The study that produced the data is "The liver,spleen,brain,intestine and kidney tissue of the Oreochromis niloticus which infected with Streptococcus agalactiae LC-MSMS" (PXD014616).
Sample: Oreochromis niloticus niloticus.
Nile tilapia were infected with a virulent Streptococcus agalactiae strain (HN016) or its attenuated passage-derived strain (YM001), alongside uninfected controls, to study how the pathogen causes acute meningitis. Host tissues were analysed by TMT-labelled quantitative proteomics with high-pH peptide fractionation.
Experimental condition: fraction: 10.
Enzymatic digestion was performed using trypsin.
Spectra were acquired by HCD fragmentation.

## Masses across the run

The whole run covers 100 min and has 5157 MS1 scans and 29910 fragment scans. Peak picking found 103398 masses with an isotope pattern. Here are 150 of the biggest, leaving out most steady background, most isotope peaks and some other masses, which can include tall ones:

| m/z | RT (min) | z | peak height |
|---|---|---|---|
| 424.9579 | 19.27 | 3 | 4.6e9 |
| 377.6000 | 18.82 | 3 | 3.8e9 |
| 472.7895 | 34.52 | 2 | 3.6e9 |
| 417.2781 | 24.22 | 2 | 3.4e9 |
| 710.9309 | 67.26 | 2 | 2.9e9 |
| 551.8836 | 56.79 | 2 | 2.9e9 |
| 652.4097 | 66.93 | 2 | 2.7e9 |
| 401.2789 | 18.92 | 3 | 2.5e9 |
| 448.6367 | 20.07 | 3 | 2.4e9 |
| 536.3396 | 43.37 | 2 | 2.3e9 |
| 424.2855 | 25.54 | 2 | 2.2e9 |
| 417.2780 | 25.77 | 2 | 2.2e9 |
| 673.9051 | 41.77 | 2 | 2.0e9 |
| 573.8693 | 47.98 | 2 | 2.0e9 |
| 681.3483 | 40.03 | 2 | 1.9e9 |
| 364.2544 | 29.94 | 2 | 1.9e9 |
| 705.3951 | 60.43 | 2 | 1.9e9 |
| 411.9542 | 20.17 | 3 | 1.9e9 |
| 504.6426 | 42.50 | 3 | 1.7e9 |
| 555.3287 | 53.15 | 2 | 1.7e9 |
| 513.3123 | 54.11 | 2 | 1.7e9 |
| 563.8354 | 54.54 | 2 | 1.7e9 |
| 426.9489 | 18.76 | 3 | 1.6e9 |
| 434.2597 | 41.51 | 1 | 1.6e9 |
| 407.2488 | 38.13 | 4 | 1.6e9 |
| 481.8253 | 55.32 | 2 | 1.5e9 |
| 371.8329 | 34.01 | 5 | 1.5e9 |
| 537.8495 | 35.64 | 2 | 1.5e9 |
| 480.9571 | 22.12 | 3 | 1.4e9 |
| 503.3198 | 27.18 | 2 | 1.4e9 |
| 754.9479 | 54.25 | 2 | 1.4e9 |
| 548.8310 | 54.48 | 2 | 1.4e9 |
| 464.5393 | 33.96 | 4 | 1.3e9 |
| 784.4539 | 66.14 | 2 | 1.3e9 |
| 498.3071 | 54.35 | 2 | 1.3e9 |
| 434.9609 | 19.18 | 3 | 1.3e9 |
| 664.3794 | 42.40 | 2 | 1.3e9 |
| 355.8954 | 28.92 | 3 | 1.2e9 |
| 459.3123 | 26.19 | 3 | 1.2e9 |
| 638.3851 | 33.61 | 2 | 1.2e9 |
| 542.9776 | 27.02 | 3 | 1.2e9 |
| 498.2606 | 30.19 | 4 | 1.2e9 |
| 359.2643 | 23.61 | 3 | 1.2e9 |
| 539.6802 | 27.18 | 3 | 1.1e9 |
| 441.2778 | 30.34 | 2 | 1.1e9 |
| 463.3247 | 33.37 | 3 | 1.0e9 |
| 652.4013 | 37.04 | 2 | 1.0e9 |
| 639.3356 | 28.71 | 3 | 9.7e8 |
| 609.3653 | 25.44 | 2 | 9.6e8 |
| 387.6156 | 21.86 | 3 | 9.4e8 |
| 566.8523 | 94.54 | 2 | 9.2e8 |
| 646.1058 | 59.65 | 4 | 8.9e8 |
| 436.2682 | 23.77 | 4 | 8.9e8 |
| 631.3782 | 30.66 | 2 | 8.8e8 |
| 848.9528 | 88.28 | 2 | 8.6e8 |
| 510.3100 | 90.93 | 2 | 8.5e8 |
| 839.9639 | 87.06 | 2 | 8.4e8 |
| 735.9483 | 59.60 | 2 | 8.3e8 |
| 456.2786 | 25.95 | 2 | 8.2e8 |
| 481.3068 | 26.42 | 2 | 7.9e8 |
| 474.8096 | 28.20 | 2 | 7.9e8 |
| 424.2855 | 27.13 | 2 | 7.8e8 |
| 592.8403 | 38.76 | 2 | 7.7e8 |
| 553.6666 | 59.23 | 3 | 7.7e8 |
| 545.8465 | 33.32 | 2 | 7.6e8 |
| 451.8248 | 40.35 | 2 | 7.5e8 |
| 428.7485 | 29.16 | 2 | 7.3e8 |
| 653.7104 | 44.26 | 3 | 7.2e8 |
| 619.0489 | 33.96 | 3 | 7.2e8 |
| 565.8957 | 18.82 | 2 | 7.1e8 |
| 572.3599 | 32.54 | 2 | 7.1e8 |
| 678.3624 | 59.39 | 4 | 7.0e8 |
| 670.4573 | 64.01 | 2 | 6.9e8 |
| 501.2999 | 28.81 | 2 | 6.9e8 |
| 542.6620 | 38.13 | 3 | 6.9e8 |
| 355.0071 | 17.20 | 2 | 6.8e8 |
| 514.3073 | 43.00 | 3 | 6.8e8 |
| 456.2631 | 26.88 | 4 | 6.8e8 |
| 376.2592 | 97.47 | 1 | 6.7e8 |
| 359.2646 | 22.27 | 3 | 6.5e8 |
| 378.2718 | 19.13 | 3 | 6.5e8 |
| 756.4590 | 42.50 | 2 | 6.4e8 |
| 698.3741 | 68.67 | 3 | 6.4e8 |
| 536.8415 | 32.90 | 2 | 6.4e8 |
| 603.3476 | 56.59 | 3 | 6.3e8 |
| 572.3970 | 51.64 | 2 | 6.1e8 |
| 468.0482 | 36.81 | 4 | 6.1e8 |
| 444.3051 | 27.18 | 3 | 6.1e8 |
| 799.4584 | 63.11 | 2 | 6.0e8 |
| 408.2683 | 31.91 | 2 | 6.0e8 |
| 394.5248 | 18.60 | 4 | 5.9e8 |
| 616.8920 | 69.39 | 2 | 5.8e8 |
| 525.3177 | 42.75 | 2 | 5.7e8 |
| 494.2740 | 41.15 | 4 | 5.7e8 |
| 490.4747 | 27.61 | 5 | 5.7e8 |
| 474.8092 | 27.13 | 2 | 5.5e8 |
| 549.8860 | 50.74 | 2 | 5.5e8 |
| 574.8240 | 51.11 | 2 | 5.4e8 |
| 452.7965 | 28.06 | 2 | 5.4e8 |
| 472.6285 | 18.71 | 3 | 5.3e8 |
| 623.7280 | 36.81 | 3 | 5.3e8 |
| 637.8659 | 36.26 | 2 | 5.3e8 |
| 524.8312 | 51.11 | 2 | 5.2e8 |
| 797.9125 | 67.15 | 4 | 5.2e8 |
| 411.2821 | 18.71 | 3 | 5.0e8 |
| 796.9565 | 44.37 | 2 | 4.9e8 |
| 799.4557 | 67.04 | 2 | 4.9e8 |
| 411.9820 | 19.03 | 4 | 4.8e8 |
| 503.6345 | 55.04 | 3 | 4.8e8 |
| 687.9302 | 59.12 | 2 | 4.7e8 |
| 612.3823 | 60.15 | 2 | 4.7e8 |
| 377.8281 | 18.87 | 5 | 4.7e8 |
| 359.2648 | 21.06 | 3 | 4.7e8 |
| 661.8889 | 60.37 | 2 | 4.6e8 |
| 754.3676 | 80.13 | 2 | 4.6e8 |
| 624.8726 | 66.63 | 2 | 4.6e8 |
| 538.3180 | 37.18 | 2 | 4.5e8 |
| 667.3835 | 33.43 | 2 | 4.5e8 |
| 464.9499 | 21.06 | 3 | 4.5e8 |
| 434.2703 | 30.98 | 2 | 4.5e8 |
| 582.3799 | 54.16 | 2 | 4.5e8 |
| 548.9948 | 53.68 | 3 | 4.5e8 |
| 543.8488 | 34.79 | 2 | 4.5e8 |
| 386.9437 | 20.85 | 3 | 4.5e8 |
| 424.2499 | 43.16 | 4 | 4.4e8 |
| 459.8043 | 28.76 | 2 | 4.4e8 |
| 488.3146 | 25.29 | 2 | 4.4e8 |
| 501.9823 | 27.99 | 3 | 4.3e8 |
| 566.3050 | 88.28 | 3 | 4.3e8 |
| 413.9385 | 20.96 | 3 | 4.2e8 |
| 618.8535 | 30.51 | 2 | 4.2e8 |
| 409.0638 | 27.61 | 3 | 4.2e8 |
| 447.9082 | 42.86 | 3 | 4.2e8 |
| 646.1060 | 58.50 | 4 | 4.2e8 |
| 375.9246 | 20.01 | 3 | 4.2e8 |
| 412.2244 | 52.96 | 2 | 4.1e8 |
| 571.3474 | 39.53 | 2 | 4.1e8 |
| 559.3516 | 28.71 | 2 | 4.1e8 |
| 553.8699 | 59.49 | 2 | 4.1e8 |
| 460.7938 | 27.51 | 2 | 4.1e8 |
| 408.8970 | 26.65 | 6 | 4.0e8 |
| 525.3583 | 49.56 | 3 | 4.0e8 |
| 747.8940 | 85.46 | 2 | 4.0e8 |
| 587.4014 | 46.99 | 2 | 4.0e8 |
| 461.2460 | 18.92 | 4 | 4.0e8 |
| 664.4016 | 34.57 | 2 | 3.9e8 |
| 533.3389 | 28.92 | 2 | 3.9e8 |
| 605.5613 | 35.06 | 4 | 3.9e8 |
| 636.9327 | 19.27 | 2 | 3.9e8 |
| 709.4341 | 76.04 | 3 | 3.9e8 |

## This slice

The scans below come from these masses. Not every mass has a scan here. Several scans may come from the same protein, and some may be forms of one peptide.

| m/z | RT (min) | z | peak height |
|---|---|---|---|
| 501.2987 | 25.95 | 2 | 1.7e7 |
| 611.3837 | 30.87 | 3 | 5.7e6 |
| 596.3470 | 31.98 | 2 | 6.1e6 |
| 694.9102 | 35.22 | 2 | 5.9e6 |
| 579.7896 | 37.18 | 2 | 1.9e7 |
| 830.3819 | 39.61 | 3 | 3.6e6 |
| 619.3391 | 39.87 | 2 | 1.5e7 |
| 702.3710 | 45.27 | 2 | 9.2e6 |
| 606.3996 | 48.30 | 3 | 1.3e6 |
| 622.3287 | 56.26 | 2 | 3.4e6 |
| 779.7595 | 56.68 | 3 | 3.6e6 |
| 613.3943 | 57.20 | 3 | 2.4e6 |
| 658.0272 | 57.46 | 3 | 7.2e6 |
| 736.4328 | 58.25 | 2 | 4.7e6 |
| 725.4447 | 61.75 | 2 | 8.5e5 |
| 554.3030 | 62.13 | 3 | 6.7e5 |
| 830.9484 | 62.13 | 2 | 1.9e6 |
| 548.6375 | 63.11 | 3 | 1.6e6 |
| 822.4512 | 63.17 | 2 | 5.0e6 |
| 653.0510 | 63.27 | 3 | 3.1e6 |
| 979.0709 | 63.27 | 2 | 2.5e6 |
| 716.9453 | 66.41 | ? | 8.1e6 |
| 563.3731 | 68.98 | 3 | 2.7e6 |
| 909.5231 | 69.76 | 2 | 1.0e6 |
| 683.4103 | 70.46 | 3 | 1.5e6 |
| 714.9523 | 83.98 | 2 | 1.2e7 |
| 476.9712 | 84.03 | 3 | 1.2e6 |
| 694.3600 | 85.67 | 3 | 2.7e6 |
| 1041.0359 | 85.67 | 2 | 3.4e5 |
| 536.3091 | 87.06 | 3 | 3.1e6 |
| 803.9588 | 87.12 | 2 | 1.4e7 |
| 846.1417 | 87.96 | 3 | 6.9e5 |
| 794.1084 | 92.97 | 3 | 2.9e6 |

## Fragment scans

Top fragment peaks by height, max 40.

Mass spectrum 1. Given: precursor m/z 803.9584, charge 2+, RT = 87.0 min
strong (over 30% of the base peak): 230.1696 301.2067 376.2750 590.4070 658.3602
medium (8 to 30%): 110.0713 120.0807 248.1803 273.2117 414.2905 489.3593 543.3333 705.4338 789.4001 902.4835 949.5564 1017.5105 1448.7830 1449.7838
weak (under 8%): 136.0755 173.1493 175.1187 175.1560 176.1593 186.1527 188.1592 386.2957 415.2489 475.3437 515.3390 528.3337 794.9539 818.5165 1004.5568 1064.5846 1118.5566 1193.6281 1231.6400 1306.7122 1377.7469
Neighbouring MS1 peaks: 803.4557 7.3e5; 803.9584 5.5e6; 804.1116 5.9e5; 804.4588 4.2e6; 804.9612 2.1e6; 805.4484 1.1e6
Best candidate: (+229.16)-ALEDMLDTLK(+229.16) - almost certain
Interpreted peaks:
m/z 376.28: y1
m/z 489.36: y2
m/z 590.41: y3
m/z 705.43: y4
m/z 818.52: y5
m/z 949.56: y6
m/z 1064.58: y7
m/z 1193.63: y8
m/z 1306.71: y9
m/z 301.21: b1
m/z 414.29: b2
m/z 543.33: b3
m/z 658.36: b4
m/z 789.40: b5
m/z 902.48: b6
m/z 1017.51: b7
m/z 1118.56: b8
m/z 1231.64: b9
m/z 273.21: a1
m/z 386.30: a2
m/z 515.34: a3
m/z 794.95: parent-H2O++
m/z 230.17: tag ion

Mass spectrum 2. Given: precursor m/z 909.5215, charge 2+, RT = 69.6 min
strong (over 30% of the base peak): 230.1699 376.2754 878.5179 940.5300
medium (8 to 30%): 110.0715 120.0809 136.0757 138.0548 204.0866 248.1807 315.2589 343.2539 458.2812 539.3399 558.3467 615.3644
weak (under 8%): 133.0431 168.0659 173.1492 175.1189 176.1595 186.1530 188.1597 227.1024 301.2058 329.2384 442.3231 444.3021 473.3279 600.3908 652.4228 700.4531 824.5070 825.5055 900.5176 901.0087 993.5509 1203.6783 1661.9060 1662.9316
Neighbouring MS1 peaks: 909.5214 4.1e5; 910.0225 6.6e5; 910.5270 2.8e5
Best candidate: (+229.16)-ITNGPLDPELYK(+229.16) - almost certain
Interpreted peaks:
m/z 376.28: y1
m/z 539.34: y2
m/z 652.42: y3
m/z 878.52: y5
m/z 993.55: y6
m/z 1203.68: y8
m/z 343.25: b1
m/z 444.30: b2
m/z 558.35: b3
m/z 615.36: b4
m/z 825.51: b6
m/z 940.53: b7
m/z 315.26: a1
m/z 900.52: parent-H2O++
m/z 901.01: parent-NH3++
m/z 227.10: PE internal
m/z 136.08: imm. Y
m/z 230.17: tag ion

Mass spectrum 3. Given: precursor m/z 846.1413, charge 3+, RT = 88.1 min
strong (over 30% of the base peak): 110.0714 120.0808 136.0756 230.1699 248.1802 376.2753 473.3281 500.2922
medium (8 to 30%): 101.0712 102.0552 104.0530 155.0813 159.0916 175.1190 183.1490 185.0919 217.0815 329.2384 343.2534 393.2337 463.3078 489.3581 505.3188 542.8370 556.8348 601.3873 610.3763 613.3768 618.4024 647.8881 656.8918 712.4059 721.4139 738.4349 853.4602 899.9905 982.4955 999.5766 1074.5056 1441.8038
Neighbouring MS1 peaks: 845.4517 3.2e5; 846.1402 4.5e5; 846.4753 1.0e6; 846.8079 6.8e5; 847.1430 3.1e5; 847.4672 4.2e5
Best candidate: (+229.16)-RIDLTGNLISEIEDGAFSK(+229.16) - almost certain
Interpreted peaks:
m/z 376.28: y1
m/z 463.31: y2
m/z 610.38: y3
m/z 738.43: y5
m/z 853.46: y6
m/z 982.50: y7
m/z 999.58: b7
m/z 500.29: b7++
m/z 556.83: b8++
m/z 613.38: b9++
m/z 656.89: b10++
m/z 721.41: b11++
m/z 899.99: b14++
m/z 647.89: b10-H2O++
m/z 712.41: b11-H2O++
m/z 217.08: SE internal
m/z 102.06: imm. E
m/z 120.08: imm. F
m/z 230.17: tag ion

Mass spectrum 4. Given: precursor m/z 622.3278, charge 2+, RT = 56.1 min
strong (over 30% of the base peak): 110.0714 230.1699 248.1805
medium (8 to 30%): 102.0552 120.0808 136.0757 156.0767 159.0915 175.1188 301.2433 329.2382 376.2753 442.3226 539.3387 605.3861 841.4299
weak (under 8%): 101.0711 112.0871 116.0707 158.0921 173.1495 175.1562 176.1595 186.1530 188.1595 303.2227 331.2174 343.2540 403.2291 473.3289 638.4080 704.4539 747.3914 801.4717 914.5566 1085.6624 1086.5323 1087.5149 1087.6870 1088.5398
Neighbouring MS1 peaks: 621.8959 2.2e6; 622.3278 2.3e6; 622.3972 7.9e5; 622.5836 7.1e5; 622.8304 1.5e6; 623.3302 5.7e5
Best candidate: (+229.16)-TFFSEVER - highly likely
Interpreted peaks:
m/z 175.12: y1
m/z 403.23: y3
m/z 331.22: b1
m/z 841.43: b5
m/z 158.09: y1-NH3
m/z 303.22: a1
m/z 102.06: imm. E
m/z 112.09: imm. R-NH3
m/z 120.08: imm. F
m/z 230.17: tag ion

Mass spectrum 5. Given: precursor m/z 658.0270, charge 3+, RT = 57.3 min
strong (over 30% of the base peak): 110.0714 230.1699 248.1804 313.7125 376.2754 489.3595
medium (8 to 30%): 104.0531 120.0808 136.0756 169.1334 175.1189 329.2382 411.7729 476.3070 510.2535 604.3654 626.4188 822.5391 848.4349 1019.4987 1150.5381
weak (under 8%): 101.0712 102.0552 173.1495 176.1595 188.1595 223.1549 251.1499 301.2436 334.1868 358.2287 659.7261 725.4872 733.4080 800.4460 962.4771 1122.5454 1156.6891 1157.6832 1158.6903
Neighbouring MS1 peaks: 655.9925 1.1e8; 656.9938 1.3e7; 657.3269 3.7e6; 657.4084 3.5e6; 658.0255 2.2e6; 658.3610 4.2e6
Best candidate: (+229.16)-VFQEDNGMPVHLK(+229.16) - almost certain
Interpreted peaks:
m/z 376.28: y1
m/z 489.36: y2
m/z 626.42: y3
m/z 313.71: y3++
m/z 725.49: y4
m/z 822.54: y5
m/z 411.77: y5++
m/z 329.24: b1
m/z 476.31: b2
m/z 604.37: b3
m/z 733.41: b4
m/z 848.43: b5
m/z 962.48: b6
m/z 1019.50: b7
m/z 1150.54: b8
m/z 301.24: a1
m/z 1122.55: a8
m/z 223.15: HL-CO internal
m/z 251.15: HL internal
m/z 334.19: PVH internal
m/z 101.07: imm. Q
m/z 102.06: imm. E
m/z 104.05: imm. M
m/z 110.07: imm. H
m/z 120.08: imm. F
m/z 230.17: tag ion

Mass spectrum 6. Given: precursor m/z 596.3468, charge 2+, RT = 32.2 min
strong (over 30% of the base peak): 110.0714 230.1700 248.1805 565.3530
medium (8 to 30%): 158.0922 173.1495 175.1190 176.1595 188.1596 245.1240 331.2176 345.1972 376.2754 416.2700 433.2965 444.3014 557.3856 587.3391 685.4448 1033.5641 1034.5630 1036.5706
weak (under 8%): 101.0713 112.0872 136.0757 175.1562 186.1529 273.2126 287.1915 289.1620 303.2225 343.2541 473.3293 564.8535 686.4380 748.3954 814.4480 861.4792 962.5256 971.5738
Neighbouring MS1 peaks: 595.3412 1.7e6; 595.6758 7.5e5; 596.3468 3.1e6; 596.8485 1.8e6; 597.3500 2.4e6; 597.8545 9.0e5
Best candidate: (+229.16)-TLLQSSASR - almost certain
Interpreted peaks:
m/z 175.12: y1
m/z 748.40: y7
m/z 861.48: y8
m/z 331.22: b1
m/z 444.30: b2
m/z 557.39: b3
m/z 685.44: b4
m/z 158.09: y1-NH3
m/z 245.12: y2-NH3
m/z 303.22: a1
m/z 587.34: parent-H2O++
m/z 101.07: imm. Q
m/z 112.09: imm. R-NH3
m/z 230.17: tag ion

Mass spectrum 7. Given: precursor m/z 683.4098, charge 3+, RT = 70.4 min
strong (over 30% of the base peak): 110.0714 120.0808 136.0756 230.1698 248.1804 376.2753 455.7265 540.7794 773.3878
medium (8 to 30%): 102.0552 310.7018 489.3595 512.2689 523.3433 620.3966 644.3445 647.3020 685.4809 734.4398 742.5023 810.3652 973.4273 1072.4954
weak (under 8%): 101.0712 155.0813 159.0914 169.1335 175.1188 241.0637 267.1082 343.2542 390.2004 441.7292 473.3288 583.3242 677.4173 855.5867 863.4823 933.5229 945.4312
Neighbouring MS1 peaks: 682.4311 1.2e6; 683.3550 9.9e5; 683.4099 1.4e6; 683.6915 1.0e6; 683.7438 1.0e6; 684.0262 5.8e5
Best candidate: (+229.16)-GEIDEHLGILGPVIK(+229.16) - almost certain
Interpreted peaks:
m/z 376.28: y1
m/z 489.36: y2
m/z 685.48: y4
m/z 742.50: y5
m/z 855.59: y6
m/z 644.34: b4
m/z 773.39: b5
m/z 455.73: b6++
m/z 512.27: b7++
m/z 540.78: b8++
m/z 155.08: GP internal
m/z 267.11: EH internal
m/z 102.06: imm. E
m/z 110.07: imm. H
m/z 230.17: tag ion

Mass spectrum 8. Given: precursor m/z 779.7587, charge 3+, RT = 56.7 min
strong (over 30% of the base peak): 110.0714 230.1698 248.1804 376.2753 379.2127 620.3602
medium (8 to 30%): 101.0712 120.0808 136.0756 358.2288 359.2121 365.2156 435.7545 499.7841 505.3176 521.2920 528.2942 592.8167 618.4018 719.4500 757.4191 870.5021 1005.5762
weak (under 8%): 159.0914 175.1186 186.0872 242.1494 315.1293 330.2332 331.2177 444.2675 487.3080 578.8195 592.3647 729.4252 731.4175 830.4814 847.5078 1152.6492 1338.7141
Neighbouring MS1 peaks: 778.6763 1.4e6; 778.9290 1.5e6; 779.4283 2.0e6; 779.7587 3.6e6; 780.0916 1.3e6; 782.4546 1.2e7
Best candidate: (+229.16)-QYVHLQGEFGTQTLEK(+229.16) as its M+1 isotope - almost certain
Interpreted peaks:
m/z 376.28: y1
m/z 505.32: y2
m/z 618.40: y3
m/z 719.45: y4
m/z 847.51: y5
m/z 1005.58: y7
m/z 1152.65: y8
m/z 1338.71: y10
m/z 358.23: b1
m/z 521.29: b2
m/z 620.36: b3
m/z 757.42: b4
m/z 379.21: b4++
m/z 870.50: b5
m/z 435.75: b5++
m/z 499.78: b6++
m/z 528.29: b7++
m/z 592.82: b8++
m/z 487.31: y2-H2O
m/z 830.48: y5-NH3
m/z 330.23: a1
m/z 592.36: a3
m/z 729.43: a4
m/z 186.09: QG internal
m/z 242.15: LQ internal
m/z 315.13: QGE internal
m/z 101.07: imm. Q
m/z 110.07: imm. H
m/z 120.08: imm. F
m/z 136.08: imm. Y
m/z 230.17: tag ion

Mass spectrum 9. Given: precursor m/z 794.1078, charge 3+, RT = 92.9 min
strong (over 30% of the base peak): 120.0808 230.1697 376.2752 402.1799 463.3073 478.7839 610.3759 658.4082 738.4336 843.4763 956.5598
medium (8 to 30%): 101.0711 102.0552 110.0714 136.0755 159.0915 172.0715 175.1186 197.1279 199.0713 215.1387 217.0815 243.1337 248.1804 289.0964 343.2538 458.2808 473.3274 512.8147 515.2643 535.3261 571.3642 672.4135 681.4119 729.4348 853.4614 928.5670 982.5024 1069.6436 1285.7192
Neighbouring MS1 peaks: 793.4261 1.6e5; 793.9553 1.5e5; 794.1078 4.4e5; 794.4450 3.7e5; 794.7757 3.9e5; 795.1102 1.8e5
Compared with scan 3, this peptide measures about 156.10 Da lighter. Recurring here: scan 3's y1, y2, y3, y5, y6 and y7. Shifted by that mass: that scan's b7 to 843.48 (b6 here).
Best candidate: (+229.16)-IDLTGNLISEIEDGAFSK(+229.16) - almost certain
Interpreted peaks:
m/z 376.28: y1
m/z 463.31: y2
m/z 610.38: y3
m/z 681.41: y4
m/z 738.43: y5
m/z 853.46: y6
m/z 982.50: y7
m/z 343.25: b1
m/z 458.28: b2
m/z 571.36: b3
m/z 672.41: b4
m/z 729.43: b5
m/z 843.48: b6
m/z 956.56: b7
m/z 1069.64: b8
m/z 1285.72: b10
m/z 928.57: a7
m/z 172.07: GN internal
m/z 197.13: LT-H2O internal
m/z 199.07: SE-H2O internal
m/z 215.14: LT internal
m/z 217.08: SE internal
m/z 243.13: EI internal
m/z 102.06: imm. E
m/z 120.08: imm. F
m/z 230.17: tag ion

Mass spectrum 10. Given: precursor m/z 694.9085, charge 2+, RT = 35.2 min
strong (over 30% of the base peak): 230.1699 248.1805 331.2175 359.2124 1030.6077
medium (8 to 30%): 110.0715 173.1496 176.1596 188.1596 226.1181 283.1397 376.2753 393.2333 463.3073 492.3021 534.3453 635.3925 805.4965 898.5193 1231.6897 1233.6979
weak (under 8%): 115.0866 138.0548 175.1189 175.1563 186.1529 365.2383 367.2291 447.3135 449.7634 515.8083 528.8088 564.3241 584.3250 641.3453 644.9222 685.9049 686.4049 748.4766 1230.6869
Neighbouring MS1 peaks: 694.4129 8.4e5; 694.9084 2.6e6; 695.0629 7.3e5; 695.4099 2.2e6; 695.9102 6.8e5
Best candidate: (+229.16)-EPQGLTASK(+229.16) - almost certain
Interpreted peaks:
m/z 376.28: y1
m/z 463.31: y2
m/z 534.35: y3
m/z 635.39: y4
m/z 748.48: y5
m/z 805.50: y6
m/z 1030.61: y8
m/z 515.81: y8++
m/z 359.21: b1
m/z 584.33: b3
m/z 641.35: b4
m/z 331.22: a1
m/z 685.90: parent-H2O++
m/z 226.12: PQ internal
m/z 283.14: PQG internal
m/z 230.17: tag ion
m/z 686.40: parent-H2O++ M+1

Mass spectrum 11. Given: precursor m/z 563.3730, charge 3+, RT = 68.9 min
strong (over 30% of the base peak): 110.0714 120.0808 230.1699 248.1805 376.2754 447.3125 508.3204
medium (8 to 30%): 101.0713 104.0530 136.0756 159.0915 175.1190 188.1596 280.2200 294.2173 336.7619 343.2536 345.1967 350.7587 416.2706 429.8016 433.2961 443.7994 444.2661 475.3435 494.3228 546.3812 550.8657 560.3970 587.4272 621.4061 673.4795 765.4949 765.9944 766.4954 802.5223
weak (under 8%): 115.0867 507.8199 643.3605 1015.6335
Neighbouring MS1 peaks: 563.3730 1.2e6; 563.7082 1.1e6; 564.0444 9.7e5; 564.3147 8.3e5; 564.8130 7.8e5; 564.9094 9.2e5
Best candidate: (+229.16)-K(+229.16)IWEIIAK(+229.16) - almost certain
Interpreted peaks:
m/z 376.28: y1
m/z 447.31: y2
m/z 560.40: y3
m/z 673.48: y4
m/z 802.52: y5
m/z 587.43: b1
m/z 294.22: b1++
m/z 350.76: b2++
m/z 443.80: b3++
m/z 1015.63: b4
m/z 508.32: b4++
m/z 621.41: b6++
m/z 159.09: imm. W
m/z 230.17: tag ion

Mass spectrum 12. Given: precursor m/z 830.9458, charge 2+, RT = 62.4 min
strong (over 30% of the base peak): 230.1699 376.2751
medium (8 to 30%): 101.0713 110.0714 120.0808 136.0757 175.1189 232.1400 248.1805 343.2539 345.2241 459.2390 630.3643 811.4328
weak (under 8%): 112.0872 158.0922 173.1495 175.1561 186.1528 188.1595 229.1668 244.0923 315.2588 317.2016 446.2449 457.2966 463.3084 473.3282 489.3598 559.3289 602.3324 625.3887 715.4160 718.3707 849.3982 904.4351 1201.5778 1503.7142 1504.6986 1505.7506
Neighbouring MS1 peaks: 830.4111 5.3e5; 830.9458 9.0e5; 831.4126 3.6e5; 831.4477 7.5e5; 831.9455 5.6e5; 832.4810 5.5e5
Best candidate: (+229.16)-SELAC(+57.02)NIALDAVR - almost certain
Interpreted peaks:
m/z 175.12: y1
m/z 345.22: y3
m/z 317.20: b1
m/z 446.24: b2
m/z 559.33: b3
m/z 630.36: b4
m/z 904.44: b6
m/z 158.09: y1-NH3
m/z 112.09: imm. R-NH3
m/z 230.17: tag ion

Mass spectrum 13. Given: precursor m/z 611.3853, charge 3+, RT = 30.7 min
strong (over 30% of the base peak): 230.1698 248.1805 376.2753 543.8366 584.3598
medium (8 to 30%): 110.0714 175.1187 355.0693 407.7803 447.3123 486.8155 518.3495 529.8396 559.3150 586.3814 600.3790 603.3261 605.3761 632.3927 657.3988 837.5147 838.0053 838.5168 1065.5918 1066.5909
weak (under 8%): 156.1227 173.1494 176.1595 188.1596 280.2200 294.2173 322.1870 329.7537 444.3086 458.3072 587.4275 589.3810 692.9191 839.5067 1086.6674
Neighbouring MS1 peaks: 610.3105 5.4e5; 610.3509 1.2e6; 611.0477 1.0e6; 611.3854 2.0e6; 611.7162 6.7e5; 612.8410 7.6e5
Best candidate: (+229.16)-K(+229.16)VQTGNINAAK(+229.16) as its M+1 isotope - almost certain
Interpreted peaks:
m/z 376.28: y1
m/z 447.31: y2
m/z 518.35: y3
m/z 632.39: y4
m/z 587.43: b1
m/z 294.22: b1++
m/z 407.78: b3++
m/z 458.31: b4++
m/z 486.82: b5++
m/z 1086.67: b6
m/z 543.84: b6++
m/z 600.38: b7++
m/z 657.40: b8++
m/z 692.92: b9++
m/z 605.38: parent-NH3+++
m/z 230.17: tag ion

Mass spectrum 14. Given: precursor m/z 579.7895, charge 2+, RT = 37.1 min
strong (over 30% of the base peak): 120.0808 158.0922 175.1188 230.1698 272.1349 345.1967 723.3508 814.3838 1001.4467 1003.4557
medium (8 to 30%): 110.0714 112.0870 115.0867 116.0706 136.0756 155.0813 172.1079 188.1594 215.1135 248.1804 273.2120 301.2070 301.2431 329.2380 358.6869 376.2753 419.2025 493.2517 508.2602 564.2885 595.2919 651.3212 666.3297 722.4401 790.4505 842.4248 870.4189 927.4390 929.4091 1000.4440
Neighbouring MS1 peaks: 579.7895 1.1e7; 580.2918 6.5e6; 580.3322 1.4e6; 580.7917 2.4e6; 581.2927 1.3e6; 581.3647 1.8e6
Best candidate: (+229.16)-DYSAGFGGR - almost certain
Interpreted peaks:
m/z 175.12: y1
m/z 493.25: y5
m/z 564.29: y6
m/z 651.32: y7
m/z 814.38: y8
m/z 345.20: b1
m/z 508.26: b2
m/z 595.29: b3
m/z 666.33: b4
m/z 723.35: b5
m/z 870.42: b6
m/z 927.44: b7
m/z 158.09: y1-NH3
m/z 215.11: y2-NH3
m/z 272.13: y3-NH3
m/z 419.20: y4-NH3
m/z 842.42: a6
m/z 112.09: imm. R-NH3
m/z 120.08: imm. F
m/z 136.08: imm. Y
m/z 230.17: tag ion

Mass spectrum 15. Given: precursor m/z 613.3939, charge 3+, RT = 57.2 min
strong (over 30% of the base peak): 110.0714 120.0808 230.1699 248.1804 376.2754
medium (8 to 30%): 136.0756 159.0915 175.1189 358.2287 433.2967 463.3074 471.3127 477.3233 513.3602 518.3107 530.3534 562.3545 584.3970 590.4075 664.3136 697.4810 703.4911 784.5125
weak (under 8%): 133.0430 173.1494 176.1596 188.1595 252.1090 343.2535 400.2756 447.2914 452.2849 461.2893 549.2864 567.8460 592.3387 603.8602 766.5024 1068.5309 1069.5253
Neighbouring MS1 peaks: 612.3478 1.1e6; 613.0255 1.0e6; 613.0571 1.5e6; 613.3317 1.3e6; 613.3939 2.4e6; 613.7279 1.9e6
Best candidate: (+229.16)-QILISHNVLITK(+229.16) as its M+1 isotope - almost certain
Interpreted peaks:
m/z 376.28: y1
m/z 477.32: y2
m/z 590.41: y3
m/z 703.49: y4
m/z 358.23: b1
m/z 471.31: b2
m/z 584.40: b3
m/z 697.48: b4
m/z 784.51: b5
m/z 461.29: b6++
m/z 518.31: b7++
m/z 567.85: b8++
m/z 766.50: b5-H2O
m/z 452.28: b6-H2O++
m/z 252.11: HN internal
m/z 110.07: imm. H
m/z 230.17: tag ion

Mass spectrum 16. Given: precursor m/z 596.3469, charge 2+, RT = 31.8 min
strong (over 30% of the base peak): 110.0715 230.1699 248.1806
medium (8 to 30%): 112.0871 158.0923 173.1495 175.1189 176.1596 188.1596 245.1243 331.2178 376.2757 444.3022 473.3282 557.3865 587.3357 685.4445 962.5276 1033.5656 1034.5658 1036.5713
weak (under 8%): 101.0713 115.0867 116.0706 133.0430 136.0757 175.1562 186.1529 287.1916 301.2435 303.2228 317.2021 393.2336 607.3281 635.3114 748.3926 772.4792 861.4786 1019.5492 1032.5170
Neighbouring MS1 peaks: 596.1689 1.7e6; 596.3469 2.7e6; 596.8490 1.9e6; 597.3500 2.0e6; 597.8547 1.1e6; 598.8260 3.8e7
The same precursor as scan 6 and at about the same time. Shared peaks include that scan's b1, b2, b3, b4, y1, y7 and y8.
Best candidate: (+229.16)-TLLQSSASR - almost certain
Interpreted peaks:
m/z 175.12: y1
m/z 635.31: y6
m/z 748.39: y7
m/z 861.48: y8
m/z 331.22: b1
m/z 444.30: b2
m/z 557.39: b3
m/z 685.44: b4
m/z 772.48: b5
m/z 158.09: y1-NH3
m/z 245.12: y2-NH3
m/z 303.22: a1
m/z 101.07: imm. Q
m/z 112.09: imm. R-NH3
m/z 230.17: tag ion

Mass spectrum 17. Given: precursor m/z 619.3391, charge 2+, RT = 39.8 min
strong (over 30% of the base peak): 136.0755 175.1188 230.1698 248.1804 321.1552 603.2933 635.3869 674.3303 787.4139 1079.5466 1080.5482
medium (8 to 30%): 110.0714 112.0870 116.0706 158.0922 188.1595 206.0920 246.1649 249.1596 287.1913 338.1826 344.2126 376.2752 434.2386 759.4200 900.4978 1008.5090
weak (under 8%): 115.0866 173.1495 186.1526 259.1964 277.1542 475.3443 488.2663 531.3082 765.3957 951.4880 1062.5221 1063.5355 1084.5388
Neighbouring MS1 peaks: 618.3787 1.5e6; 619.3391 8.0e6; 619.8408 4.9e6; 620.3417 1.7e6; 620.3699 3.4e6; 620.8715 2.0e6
Best candidate: (+229.16)-GGSGDALLYR - almost certain
Interpreted peaks:
m/z 175.12: y1
m/z 338.18: y2
m/z 635.39: y5
m/z 951.49: y9
m/z 287.19: b1
m/z 344.21: b2
m/z 488.27: b4
m/z 603.29: b5
m/z 674.33: b6
m/z 787.41: b7
m/z 900.50: b8
m/z 158.09: y1-NH3
m/z 321.16: y2-NH3
m/z 434.24: y3-NH3
m/z 259.20: a1
m/z 759.42: a7
m/z 249.16: LY-CO internal
m/z 277.15: LY internal
m/z 112.09: imm. R-NH3
m/z 136.08: imm. Y
m/z 230.17: tag ion

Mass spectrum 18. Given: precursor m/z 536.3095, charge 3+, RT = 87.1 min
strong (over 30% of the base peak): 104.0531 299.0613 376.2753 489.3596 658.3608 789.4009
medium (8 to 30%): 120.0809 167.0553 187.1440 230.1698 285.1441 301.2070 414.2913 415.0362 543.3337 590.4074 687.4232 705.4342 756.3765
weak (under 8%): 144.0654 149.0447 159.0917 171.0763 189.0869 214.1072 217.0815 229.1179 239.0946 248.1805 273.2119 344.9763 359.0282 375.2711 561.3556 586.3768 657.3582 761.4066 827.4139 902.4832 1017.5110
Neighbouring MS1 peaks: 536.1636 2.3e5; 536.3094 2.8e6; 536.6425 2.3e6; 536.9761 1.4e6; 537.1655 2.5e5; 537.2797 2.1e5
Same neutral mass as scan 1, in a different charge state and at about the same time. Recurring here: that scan's b4, b5, b6, b7, y1, y2, y3 and y4.
Best candidate: (+229.16)-ALEDMLDTLK(+229.16) - almost certain
Interpreted peaks:
m/z 376.28: y1
m/z 489.36: y2
m/z 590.41: y3
m/z 705.43: y4
m/z 301.21: b1
m/z 414.29: b2
m/z 543.33: b3
m/z 658.36: b4
m/z 789.40: b5
m/z 902.48: b6
m/z 1017.51: b7
m/z 687.42: y4-H2O
m/z 273.21: a1
m/z 761.41: a5
m/z 189.09: DT-CO internal
m/z 217.08: DT internal
m/z 229.12: LD internal
m/z 104.05: imm. M
m/z 230.17: tag ion

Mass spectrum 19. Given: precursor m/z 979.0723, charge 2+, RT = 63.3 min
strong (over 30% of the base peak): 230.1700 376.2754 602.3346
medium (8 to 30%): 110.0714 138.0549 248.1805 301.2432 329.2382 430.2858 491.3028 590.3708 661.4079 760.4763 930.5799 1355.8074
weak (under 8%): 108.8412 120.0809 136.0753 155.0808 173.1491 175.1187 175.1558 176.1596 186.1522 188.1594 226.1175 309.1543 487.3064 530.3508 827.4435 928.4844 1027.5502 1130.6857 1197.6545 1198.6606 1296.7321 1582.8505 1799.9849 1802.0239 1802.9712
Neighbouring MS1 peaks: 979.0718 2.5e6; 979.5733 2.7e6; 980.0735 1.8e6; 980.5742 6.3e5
Best candidate: (+229.16)-VTGDPGATVGLVAVDK(+229.16) - almost certain
Interpreted peaks:
m/z 376.28: y1
m/z 491.30: y2
m/z 590.37: y3
m/z 661.41: y4
m/z 760.48: y5
m/z 930.58: y7
m/z 1355.81: y12
m/z 329.24: b1
m/z 430.29: b2
m/z 487.31: b3
m/z 602.33: b4
m/z 827.44: b7
m/z 928.48: b8
m/z 1296.73: b12
m/z 301.24: a1
m/z 155.08: PG internal
m/z 226.12: PGA internal
m/z 230.17: tag ion

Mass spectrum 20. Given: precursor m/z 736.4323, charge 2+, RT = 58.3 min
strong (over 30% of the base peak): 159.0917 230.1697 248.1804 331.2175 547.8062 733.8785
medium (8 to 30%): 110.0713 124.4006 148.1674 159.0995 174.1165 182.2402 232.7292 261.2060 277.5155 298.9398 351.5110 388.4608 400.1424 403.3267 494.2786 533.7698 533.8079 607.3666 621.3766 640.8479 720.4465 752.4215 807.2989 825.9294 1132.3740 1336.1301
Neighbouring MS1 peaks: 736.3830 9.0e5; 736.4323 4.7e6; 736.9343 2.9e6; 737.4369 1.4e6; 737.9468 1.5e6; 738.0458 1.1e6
Best candidate: (+229.16)-TYLIMGTSK(+229.16) - almost certain
Interpreted peaks:
m/z 621.38: y4
m/z 752.42: y5
m/z 331.22: b1
m/z 494.28: b2
m/z 607.37: b3
m/z 720.45: b4
m/z 230.17: tag ion

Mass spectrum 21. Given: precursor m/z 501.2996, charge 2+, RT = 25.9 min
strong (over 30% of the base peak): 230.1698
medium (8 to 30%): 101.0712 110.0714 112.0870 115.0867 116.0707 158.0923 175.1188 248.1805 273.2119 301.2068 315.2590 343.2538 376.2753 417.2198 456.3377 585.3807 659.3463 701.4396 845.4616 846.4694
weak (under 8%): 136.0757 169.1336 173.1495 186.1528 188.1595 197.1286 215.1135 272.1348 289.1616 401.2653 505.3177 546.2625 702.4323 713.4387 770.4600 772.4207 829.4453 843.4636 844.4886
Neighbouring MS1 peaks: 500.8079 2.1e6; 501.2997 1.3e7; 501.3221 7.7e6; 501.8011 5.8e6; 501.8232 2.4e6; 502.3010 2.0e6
Best candidate: (+229.16)-ILQEGGR - more likely than not
Interpreted peaks:
m/z 175.12: y1
m/z 289.16: y3
m/z 546.26: y5
m/z 659.35: y6
m/z 343.25: b1
m/z 456.34: b2
m/z 713.44: b4
m/z 770.46: b5
m/z 158.09: y1-NH3
m/z 215.11: y2-NH3
m/z 272.13: y3-NH3
m/z 315.26: a1
m/z 101.07: imm. Q
m/z 112.09: imm. R-NH3
m/z 230.17: tag ion

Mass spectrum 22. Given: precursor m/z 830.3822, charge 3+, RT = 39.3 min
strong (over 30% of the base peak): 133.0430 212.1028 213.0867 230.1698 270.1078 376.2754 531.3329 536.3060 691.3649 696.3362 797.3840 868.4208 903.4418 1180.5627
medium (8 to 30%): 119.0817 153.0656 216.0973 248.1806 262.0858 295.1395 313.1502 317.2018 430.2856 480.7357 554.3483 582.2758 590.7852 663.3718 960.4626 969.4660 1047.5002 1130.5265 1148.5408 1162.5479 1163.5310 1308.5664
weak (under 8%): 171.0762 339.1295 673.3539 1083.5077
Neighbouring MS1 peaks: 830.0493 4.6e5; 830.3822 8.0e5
Best candidate: unknown

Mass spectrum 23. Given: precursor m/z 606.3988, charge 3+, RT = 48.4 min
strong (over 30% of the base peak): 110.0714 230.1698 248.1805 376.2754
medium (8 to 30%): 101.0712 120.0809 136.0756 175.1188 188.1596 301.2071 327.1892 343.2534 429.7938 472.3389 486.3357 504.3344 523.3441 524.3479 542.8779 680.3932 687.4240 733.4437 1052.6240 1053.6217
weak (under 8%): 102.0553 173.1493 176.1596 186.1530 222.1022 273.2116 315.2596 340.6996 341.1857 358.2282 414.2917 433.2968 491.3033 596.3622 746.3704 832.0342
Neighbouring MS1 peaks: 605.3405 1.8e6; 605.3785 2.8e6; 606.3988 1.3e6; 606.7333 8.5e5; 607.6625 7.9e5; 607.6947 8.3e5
Best candidate: (+229.16)-K(+229.16)ITGIITQGAK(+229.16) - almost certain
Interpreted peaks:
m/z 376.28: y1
m/z 504.33: y3
m/z 733.44: y5
m/z 429.79: b4++
m/z 486.34: b5++
m/z 542.88: b6++
m/z 101.07: imm. Q
m/z 230.17: tag ion

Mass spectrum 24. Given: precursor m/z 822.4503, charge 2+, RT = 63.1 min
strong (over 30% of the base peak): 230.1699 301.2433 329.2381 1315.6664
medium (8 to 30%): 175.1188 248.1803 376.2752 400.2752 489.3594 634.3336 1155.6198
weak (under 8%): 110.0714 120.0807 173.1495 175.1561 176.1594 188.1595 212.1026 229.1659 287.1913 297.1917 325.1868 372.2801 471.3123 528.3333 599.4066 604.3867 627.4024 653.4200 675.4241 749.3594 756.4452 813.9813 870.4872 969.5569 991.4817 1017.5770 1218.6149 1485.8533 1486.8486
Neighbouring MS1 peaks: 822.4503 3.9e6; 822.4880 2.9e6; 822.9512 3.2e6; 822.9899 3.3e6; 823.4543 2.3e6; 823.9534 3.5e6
Best candidate: (+229.16)-VPGGIIEDSC(+57.02)VLR - almost certain
Interpreted peaks:
m/z 175.12: y1
m/z 634.33: y5
m/z 749.36: y6
m/z 991.48: y8
m/z 1218.61: y11
m/z 1315.67: y12
m/z 329.24: b1
m/z 653.42: b5
m/z 301.24: a1
m/z 212.10: PGG internal
m/z 325.19: PGGI internal
m/z 230.17: tag ion
Probably mixed in: (+229.16)-GLAGVENVADLK(+229.16), 2+, precursor 822.49. Ions: y1 376.28, b2 400.28, b3 471.31, y2 489.36, b4 528.33, y3 604.39, b5 627.40, y4 675.42, b6 756.45, b7 870.49, b8 969.56, y7 1017.58, b10 1155.62

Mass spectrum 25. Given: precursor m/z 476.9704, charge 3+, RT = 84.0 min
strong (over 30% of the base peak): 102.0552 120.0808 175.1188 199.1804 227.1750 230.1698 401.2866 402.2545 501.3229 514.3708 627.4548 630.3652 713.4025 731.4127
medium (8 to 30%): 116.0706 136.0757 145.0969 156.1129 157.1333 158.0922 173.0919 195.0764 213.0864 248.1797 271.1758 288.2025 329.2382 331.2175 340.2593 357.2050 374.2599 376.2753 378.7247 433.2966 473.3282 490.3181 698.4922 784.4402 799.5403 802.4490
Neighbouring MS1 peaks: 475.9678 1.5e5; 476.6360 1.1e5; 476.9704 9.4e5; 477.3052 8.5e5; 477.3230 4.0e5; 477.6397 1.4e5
Best candidate: (+229.16)-TAVETAILLLR - almost certain
Interpreted peaks:
m/z 175.12: y1
m/z 288.20: y2
m/z 401.29: y3
m/z 514.37: y4
m/z 627.45: y5
m/z 698.49: y6
m/z 799.54: y7
m/z 331.22: b1
m/z 402.25: b2
m/z 501.32: b3
m/z 630.37: b4
m/z 731.41: b5
m/z 802.45: b6
m/z 158.09: y1-NH3
m/z 271.18: y2-NH3
m/z 713.40: b5-H2O
m/z 784.44: b6-H2O
m/z 374.26: a2
m/z 473.33: a3
m/z 145.10: TA-CO internal
m/z 173.09: TA internal
m/z 199.18: IL-CO internal
m/z 227.18: IL internal
m/z 340.26: ILL internal
m/z 102.06: imm. E
m/z 230.17: tag ion

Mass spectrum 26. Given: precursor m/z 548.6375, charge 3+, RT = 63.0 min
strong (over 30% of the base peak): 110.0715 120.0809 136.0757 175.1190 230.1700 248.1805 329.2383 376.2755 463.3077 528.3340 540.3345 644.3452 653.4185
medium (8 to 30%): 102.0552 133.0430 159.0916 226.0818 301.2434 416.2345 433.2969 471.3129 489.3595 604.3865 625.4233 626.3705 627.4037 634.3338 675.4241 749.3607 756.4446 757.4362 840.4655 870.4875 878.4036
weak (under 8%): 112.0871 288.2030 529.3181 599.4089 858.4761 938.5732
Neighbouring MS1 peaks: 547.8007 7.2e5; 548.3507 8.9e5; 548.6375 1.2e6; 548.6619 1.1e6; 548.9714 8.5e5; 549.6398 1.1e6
Same neutral mass as scan 24, in a different charge state and at about the same time. The peaks in common include scan 24's b1, b5, y1, y5 and y6.
Best candidate: (+229.16)-VPGGIIEDSC(+57.02)VLR - almost certain
Interpreted peaks:
m/z 175.12: y1
m/z 288.20: y2
m/z 634.33: y5
m/z 749.36: y6
m/z 878.40: y7
m/z 329.24: b1
m/z 540.33: b4
m/z 653.42: b5
m/z 301.24: a1
m/z 625.42: a5
m/z 102.06: imm. E
m/z 112.09: imm. R-NH3
m/z 133.04: imm. C(cam)
m/z 230.17: tag ion

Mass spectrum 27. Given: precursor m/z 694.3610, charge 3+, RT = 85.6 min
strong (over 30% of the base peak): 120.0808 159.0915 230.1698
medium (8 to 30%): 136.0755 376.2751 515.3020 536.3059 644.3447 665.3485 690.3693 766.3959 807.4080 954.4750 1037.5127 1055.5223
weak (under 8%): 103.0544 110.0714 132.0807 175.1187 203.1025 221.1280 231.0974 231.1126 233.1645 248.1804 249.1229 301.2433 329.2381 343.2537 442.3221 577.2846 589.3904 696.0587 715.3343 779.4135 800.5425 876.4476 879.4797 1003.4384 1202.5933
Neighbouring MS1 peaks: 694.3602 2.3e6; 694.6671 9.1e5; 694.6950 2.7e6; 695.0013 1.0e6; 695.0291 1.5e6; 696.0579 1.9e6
Best candidate: (+229.16)-IGDEYFTFITEC(+57.02)K(+229.16) - almost certain
Interpreted peaks:
m/z 376.28: y1
m/z 536.31: y2
m/z 665.35: y3
m/z 766.40: y4
m/z 879.48: y5
m/z 343.25: b1
m/z 515.30: b3
m/z 644.34: b4
m/z 807.41: b5
m/z 954.48: b6
m/z 1055.52: b7
m/z 1202.59: b8
m/z 1037.51: b7-H2O
m/z 779.41: a5
m/z 203.10: TE-CO internal
m/z 221.13: FT-CO internal
m/z 231.10: TE internal
m/z 231.11: FT-H2O internal
m/z 249.12: FT internal
m/z 120.08: imm. F
m/z 136.08: imm. Y
m/z 230.17: tag ion

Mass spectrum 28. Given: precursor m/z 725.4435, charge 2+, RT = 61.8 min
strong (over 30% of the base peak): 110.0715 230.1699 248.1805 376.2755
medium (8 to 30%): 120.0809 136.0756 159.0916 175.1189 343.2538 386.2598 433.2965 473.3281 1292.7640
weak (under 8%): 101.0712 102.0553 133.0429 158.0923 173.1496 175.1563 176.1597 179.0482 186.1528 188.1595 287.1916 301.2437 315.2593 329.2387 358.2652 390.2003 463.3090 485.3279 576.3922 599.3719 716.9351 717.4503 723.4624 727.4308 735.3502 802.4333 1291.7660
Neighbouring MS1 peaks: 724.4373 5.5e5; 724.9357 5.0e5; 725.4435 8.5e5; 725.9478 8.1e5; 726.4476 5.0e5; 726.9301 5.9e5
Best candidate: (+229.16)-GVVNQFLSK(+229.16) - almost certain
Interpreted peaks:
m/z 376.28: y1
m/z 463.31: y2
m/z 576.39: y3
m/z 723.46: y4
m/z 287.19: b1
m/z 386.26: b2
m/z 485.33: b3
m/z 599.37: b4
m/z 727.43: b5
m/z 358.27: a2
m/z 716.94: parent-NH3++
m/z 101.07: imm. Q
m/z 120.08: imm. F
m/z 230.17: tag ion

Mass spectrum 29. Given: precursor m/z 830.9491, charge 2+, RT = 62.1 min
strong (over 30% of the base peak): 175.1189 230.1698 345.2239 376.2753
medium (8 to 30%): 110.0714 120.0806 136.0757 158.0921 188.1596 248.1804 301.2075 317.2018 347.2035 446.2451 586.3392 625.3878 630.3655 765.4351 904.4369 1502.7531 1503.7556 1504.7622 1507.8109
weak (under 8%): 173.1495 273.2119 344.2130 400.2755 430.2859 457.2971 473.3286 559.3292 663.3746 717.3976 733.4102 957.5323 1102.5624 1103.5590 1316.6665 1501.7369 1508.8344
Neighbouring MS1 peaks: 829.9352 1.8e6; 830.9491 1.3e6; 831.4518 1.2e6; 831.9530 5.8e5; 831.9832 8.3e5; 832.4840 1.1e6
Same precursor as scan 12 and at about the same time. Shared peaks include that scan's b1, b2, b3, b4, b6, y1 and y3.
Best candidate: (+229.16)-SELAC(+57.02)NIALDAVR - almost certain
Interpreted peaks:
m/z 175.12: y1
m/z 345.22: y3
m/z 1102.56: y10
m/z 317.20: b1
m/z 446.25: b2
m/z 559.33: b3
m/z 630.37: b4
m/z 904.44: b6
m/z 1316.67: b10
m/z 158.09: y1-NH3
m/z 230.17: tag ion
m/z 1103.56: y10 M+1

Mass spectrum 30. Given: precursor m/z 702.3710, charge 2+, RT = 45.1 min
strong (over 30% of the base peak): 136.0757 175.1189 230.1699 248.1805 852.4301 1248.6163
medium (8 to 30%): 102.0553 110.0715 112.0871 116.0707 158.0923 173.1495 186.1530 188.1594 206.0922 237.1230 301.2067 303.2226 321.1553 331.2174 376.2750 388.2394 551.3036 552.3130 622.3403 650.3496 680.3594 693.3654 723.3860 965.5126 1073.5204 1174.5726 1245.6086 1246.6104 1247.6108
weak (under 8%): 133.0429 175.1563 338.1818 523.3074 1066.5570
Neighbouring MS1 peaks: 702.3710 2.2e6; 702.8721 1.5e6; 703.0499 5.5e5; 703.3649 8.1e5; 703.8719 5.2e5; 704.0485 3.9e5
Best candidate: (+229.16)-TGYATELTYR - almost certain
Interpreted peaks:
m/z 175.12: y1
m/z 338.18: y2
m/z 552.31: y4
m/z 1073.52: y9
m/z 331.22: b1
m/z 388.24: b2
m/z 551.30: b3
m/z 622.34: b4
m/z 723.39: b5
m/z 852.43: b6
m/z 965.51: b7
m/z 1066.56: b8
m/z 158.09: y1-NH3
m/z 321.16: y2-NH3
m/z 303.22: a1
m/z 523.31: a3
m/z 693.37: parent-H2O++
m/z 102.06: imm. E
m/z 112.09: imm. R-NH3
m/z 136.08: imm. Y
m/z 230.17: tag ion

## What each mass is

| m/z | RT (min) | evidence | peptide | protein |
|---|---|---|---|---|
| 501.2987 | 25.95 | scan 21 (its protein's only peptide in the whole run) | (+229.16)-ILQEGGR (uncertain) | Striated muscle enriched protein kinase a (I3K362), if the peptide is right (rests on one peptide) |
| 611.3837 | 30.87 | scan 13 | (+229.16)-K(+229.16)VQTGNINAAK(+229.16) as its M+1 isotope | CCT3 |
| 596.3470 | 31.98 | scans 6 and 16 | (+229.16)-TLLQSSASR | PA2G4 |
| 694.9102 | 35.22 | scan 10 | (+229.16)-EPQGLTASK(+229.16) | Complement component c3a, duplicate 5 (I3KHY2) |
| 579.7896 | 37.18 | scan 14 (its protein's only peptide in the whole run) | (+229.16)-DYSAGFGGR | HCLS1 (rests on one peptide) |
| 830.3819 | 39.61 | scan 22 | unknown | - |
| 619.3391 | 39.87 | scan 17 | (+229.16)-GGSGDALLYR | COX7A2 |
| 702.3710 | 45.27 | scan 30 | (+229.16)-TGYATELTYR | Complement component c3a, duplicate 5 (I3KHY2) |
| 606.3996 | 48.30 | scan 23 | (+229.16)-K(+229.16)ITGIITQGAK(+229.16) | ferroxidase (I3KHH1) |
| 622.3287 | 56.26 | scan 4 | (+229.16)-TFFSEVER | PA2G4 |
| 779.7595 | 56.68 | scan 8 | (+229.16)-QYVHLQGEFGTQTLEK(+229.16) as its M+1 isotope | Complement component c3a, duplicate 5 (I3KHY2) |
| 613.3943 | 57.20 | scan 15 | (+229.16)-QILISHNVLITK(+229.16) as its M+1 isotope | Complement component c3a, duplicate 5 (I3KHY2) |
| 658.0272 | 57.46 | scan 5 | (+229.16)-VFQEDNGMPVHLK(+229.16) | COX7A2 |
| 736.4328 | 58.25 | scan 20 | (+229.16)-TYLIMGTSK(+229.16) | Complement component c3a, duplicate 5 (I3KHY2) |
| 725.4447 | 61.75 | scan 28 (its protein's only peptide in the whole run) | (+229.16)-GVVNQFLSK(+229.16) | ZBTB11 (rests on one peptide) |
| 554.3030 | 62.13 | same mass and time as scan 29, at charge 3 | (+229.16)-SELAC(+57.02)NIALDAVR | CCT3 |
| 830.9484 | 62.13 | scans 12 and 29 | (+229.16)-SELAC(+57.02)NIALDAVR | CCT3 |
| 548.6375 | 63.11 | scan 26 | (+229.16)-VPGGIIEDSC(+57.02)VLR | CCT3 |
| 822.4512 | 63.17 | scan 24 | (+229.16)-VPGGIIEDSC(+57.02)VLR | CCT3 |
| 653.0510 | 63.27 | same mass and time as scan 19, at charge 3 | (+229.16)-VTGDPGATVGLVAVDK(+229.16) | Complement component c3a, duplicate 5 (I3KHY2) |
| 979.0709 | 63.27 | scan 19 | (+229.16)-VTGDPGATVGLVAVDK(+229.16) | Complement component c3a, duplicate 5 (I3KHY2) |
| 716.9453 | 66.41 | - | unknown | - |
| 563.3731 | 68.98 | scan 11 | (+229.16)-K(+229.16)IWEIIAK(+229.16) | Complement component c3a, duplicate 5 (I3KHY2) |
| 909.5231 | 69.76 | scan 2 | (+229.16)-ITNGPLDPELYK(+229.16) | PA2G4 |
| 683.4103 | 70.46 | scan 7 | (+229.16)-GEIDEHLGILGPVIK(+229.16) | ferroxidase (I3KHH1) |
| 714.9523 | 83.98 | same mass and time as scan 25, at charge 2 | (+229.16)-TAVETAILLLR | CCT3 |
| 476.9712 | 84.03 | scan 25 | (+229.16)-TAVETAILLLR | CCT3 |
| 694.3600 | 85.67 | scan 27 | (+229.16)-IGDEYFTFITEC(+57.02)K(+229.16) | CCT3 |
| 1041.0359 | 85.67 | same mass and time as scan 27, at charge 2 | (+229.16)-IGDEYFTFITEC(+57.02)K(+229.16) | CCT3 |
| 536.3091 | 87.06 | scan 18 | (+229.16)-ALEDMLDTLK(+229.16) | CCT3 |
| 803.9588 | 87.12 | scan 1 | (+229.16)-ALEDMLDTLK(+229.16) | CCT3 |
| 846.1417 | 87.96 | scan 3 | (+229.16)-RIDLTGNLISEIEDGAFSK(+229.16) | OGN |
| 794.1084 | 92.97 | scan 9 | (+229.16)-IDLTGNLISEIEDGAFSK(+229.16) | OGN |

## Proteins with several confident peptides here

- Scans 1, 12, 13, 18, 24, 25, 26, 27 and 29: 6 peptides of T-complex protein 1 subunit gamma (CCT3, A0A669CPW7). These scans cover residues 17-27, 125-134, 165-177, 200-212, 354-366 and 507-517 of its 540 residues.
- Scans 2, 4, 6 and 16: 3 peptides of Proliferation-associated 2G4, a (PA2G4, A0A669F2T2). These scans cover residues 262-269, 331-342 and 354-362 of its 391 residues.
- Scans 3 and 9: 2 peptides of Mimecan (OGN, I3IVI1). These scans cover residues 133-151 of its 283 residues.
- Scans 5 and 17: 2 peptides of Cytochrome c oxidase subunit 7A2, mitochondrial (COX7A2, I3KR48). These scans cover residues 36-58 of its 84 residues.
- Scans 7 and 23: 2 peptides of ferroxidase (f5, I3KHH1). These scans cover residues 1379-1393 and 1872-1882 of its 1964 residues.
- Scans 8, 10, 11, 15, 19, 20 and 30: 7 peptides of Complement component c3a, duplicate 5 (LOC100691917, I3KHY2). These scans cover residues 95-110, 495-506, 561-576, 591-598, 1019-1028 and 1528-1545 of its 1602 residues.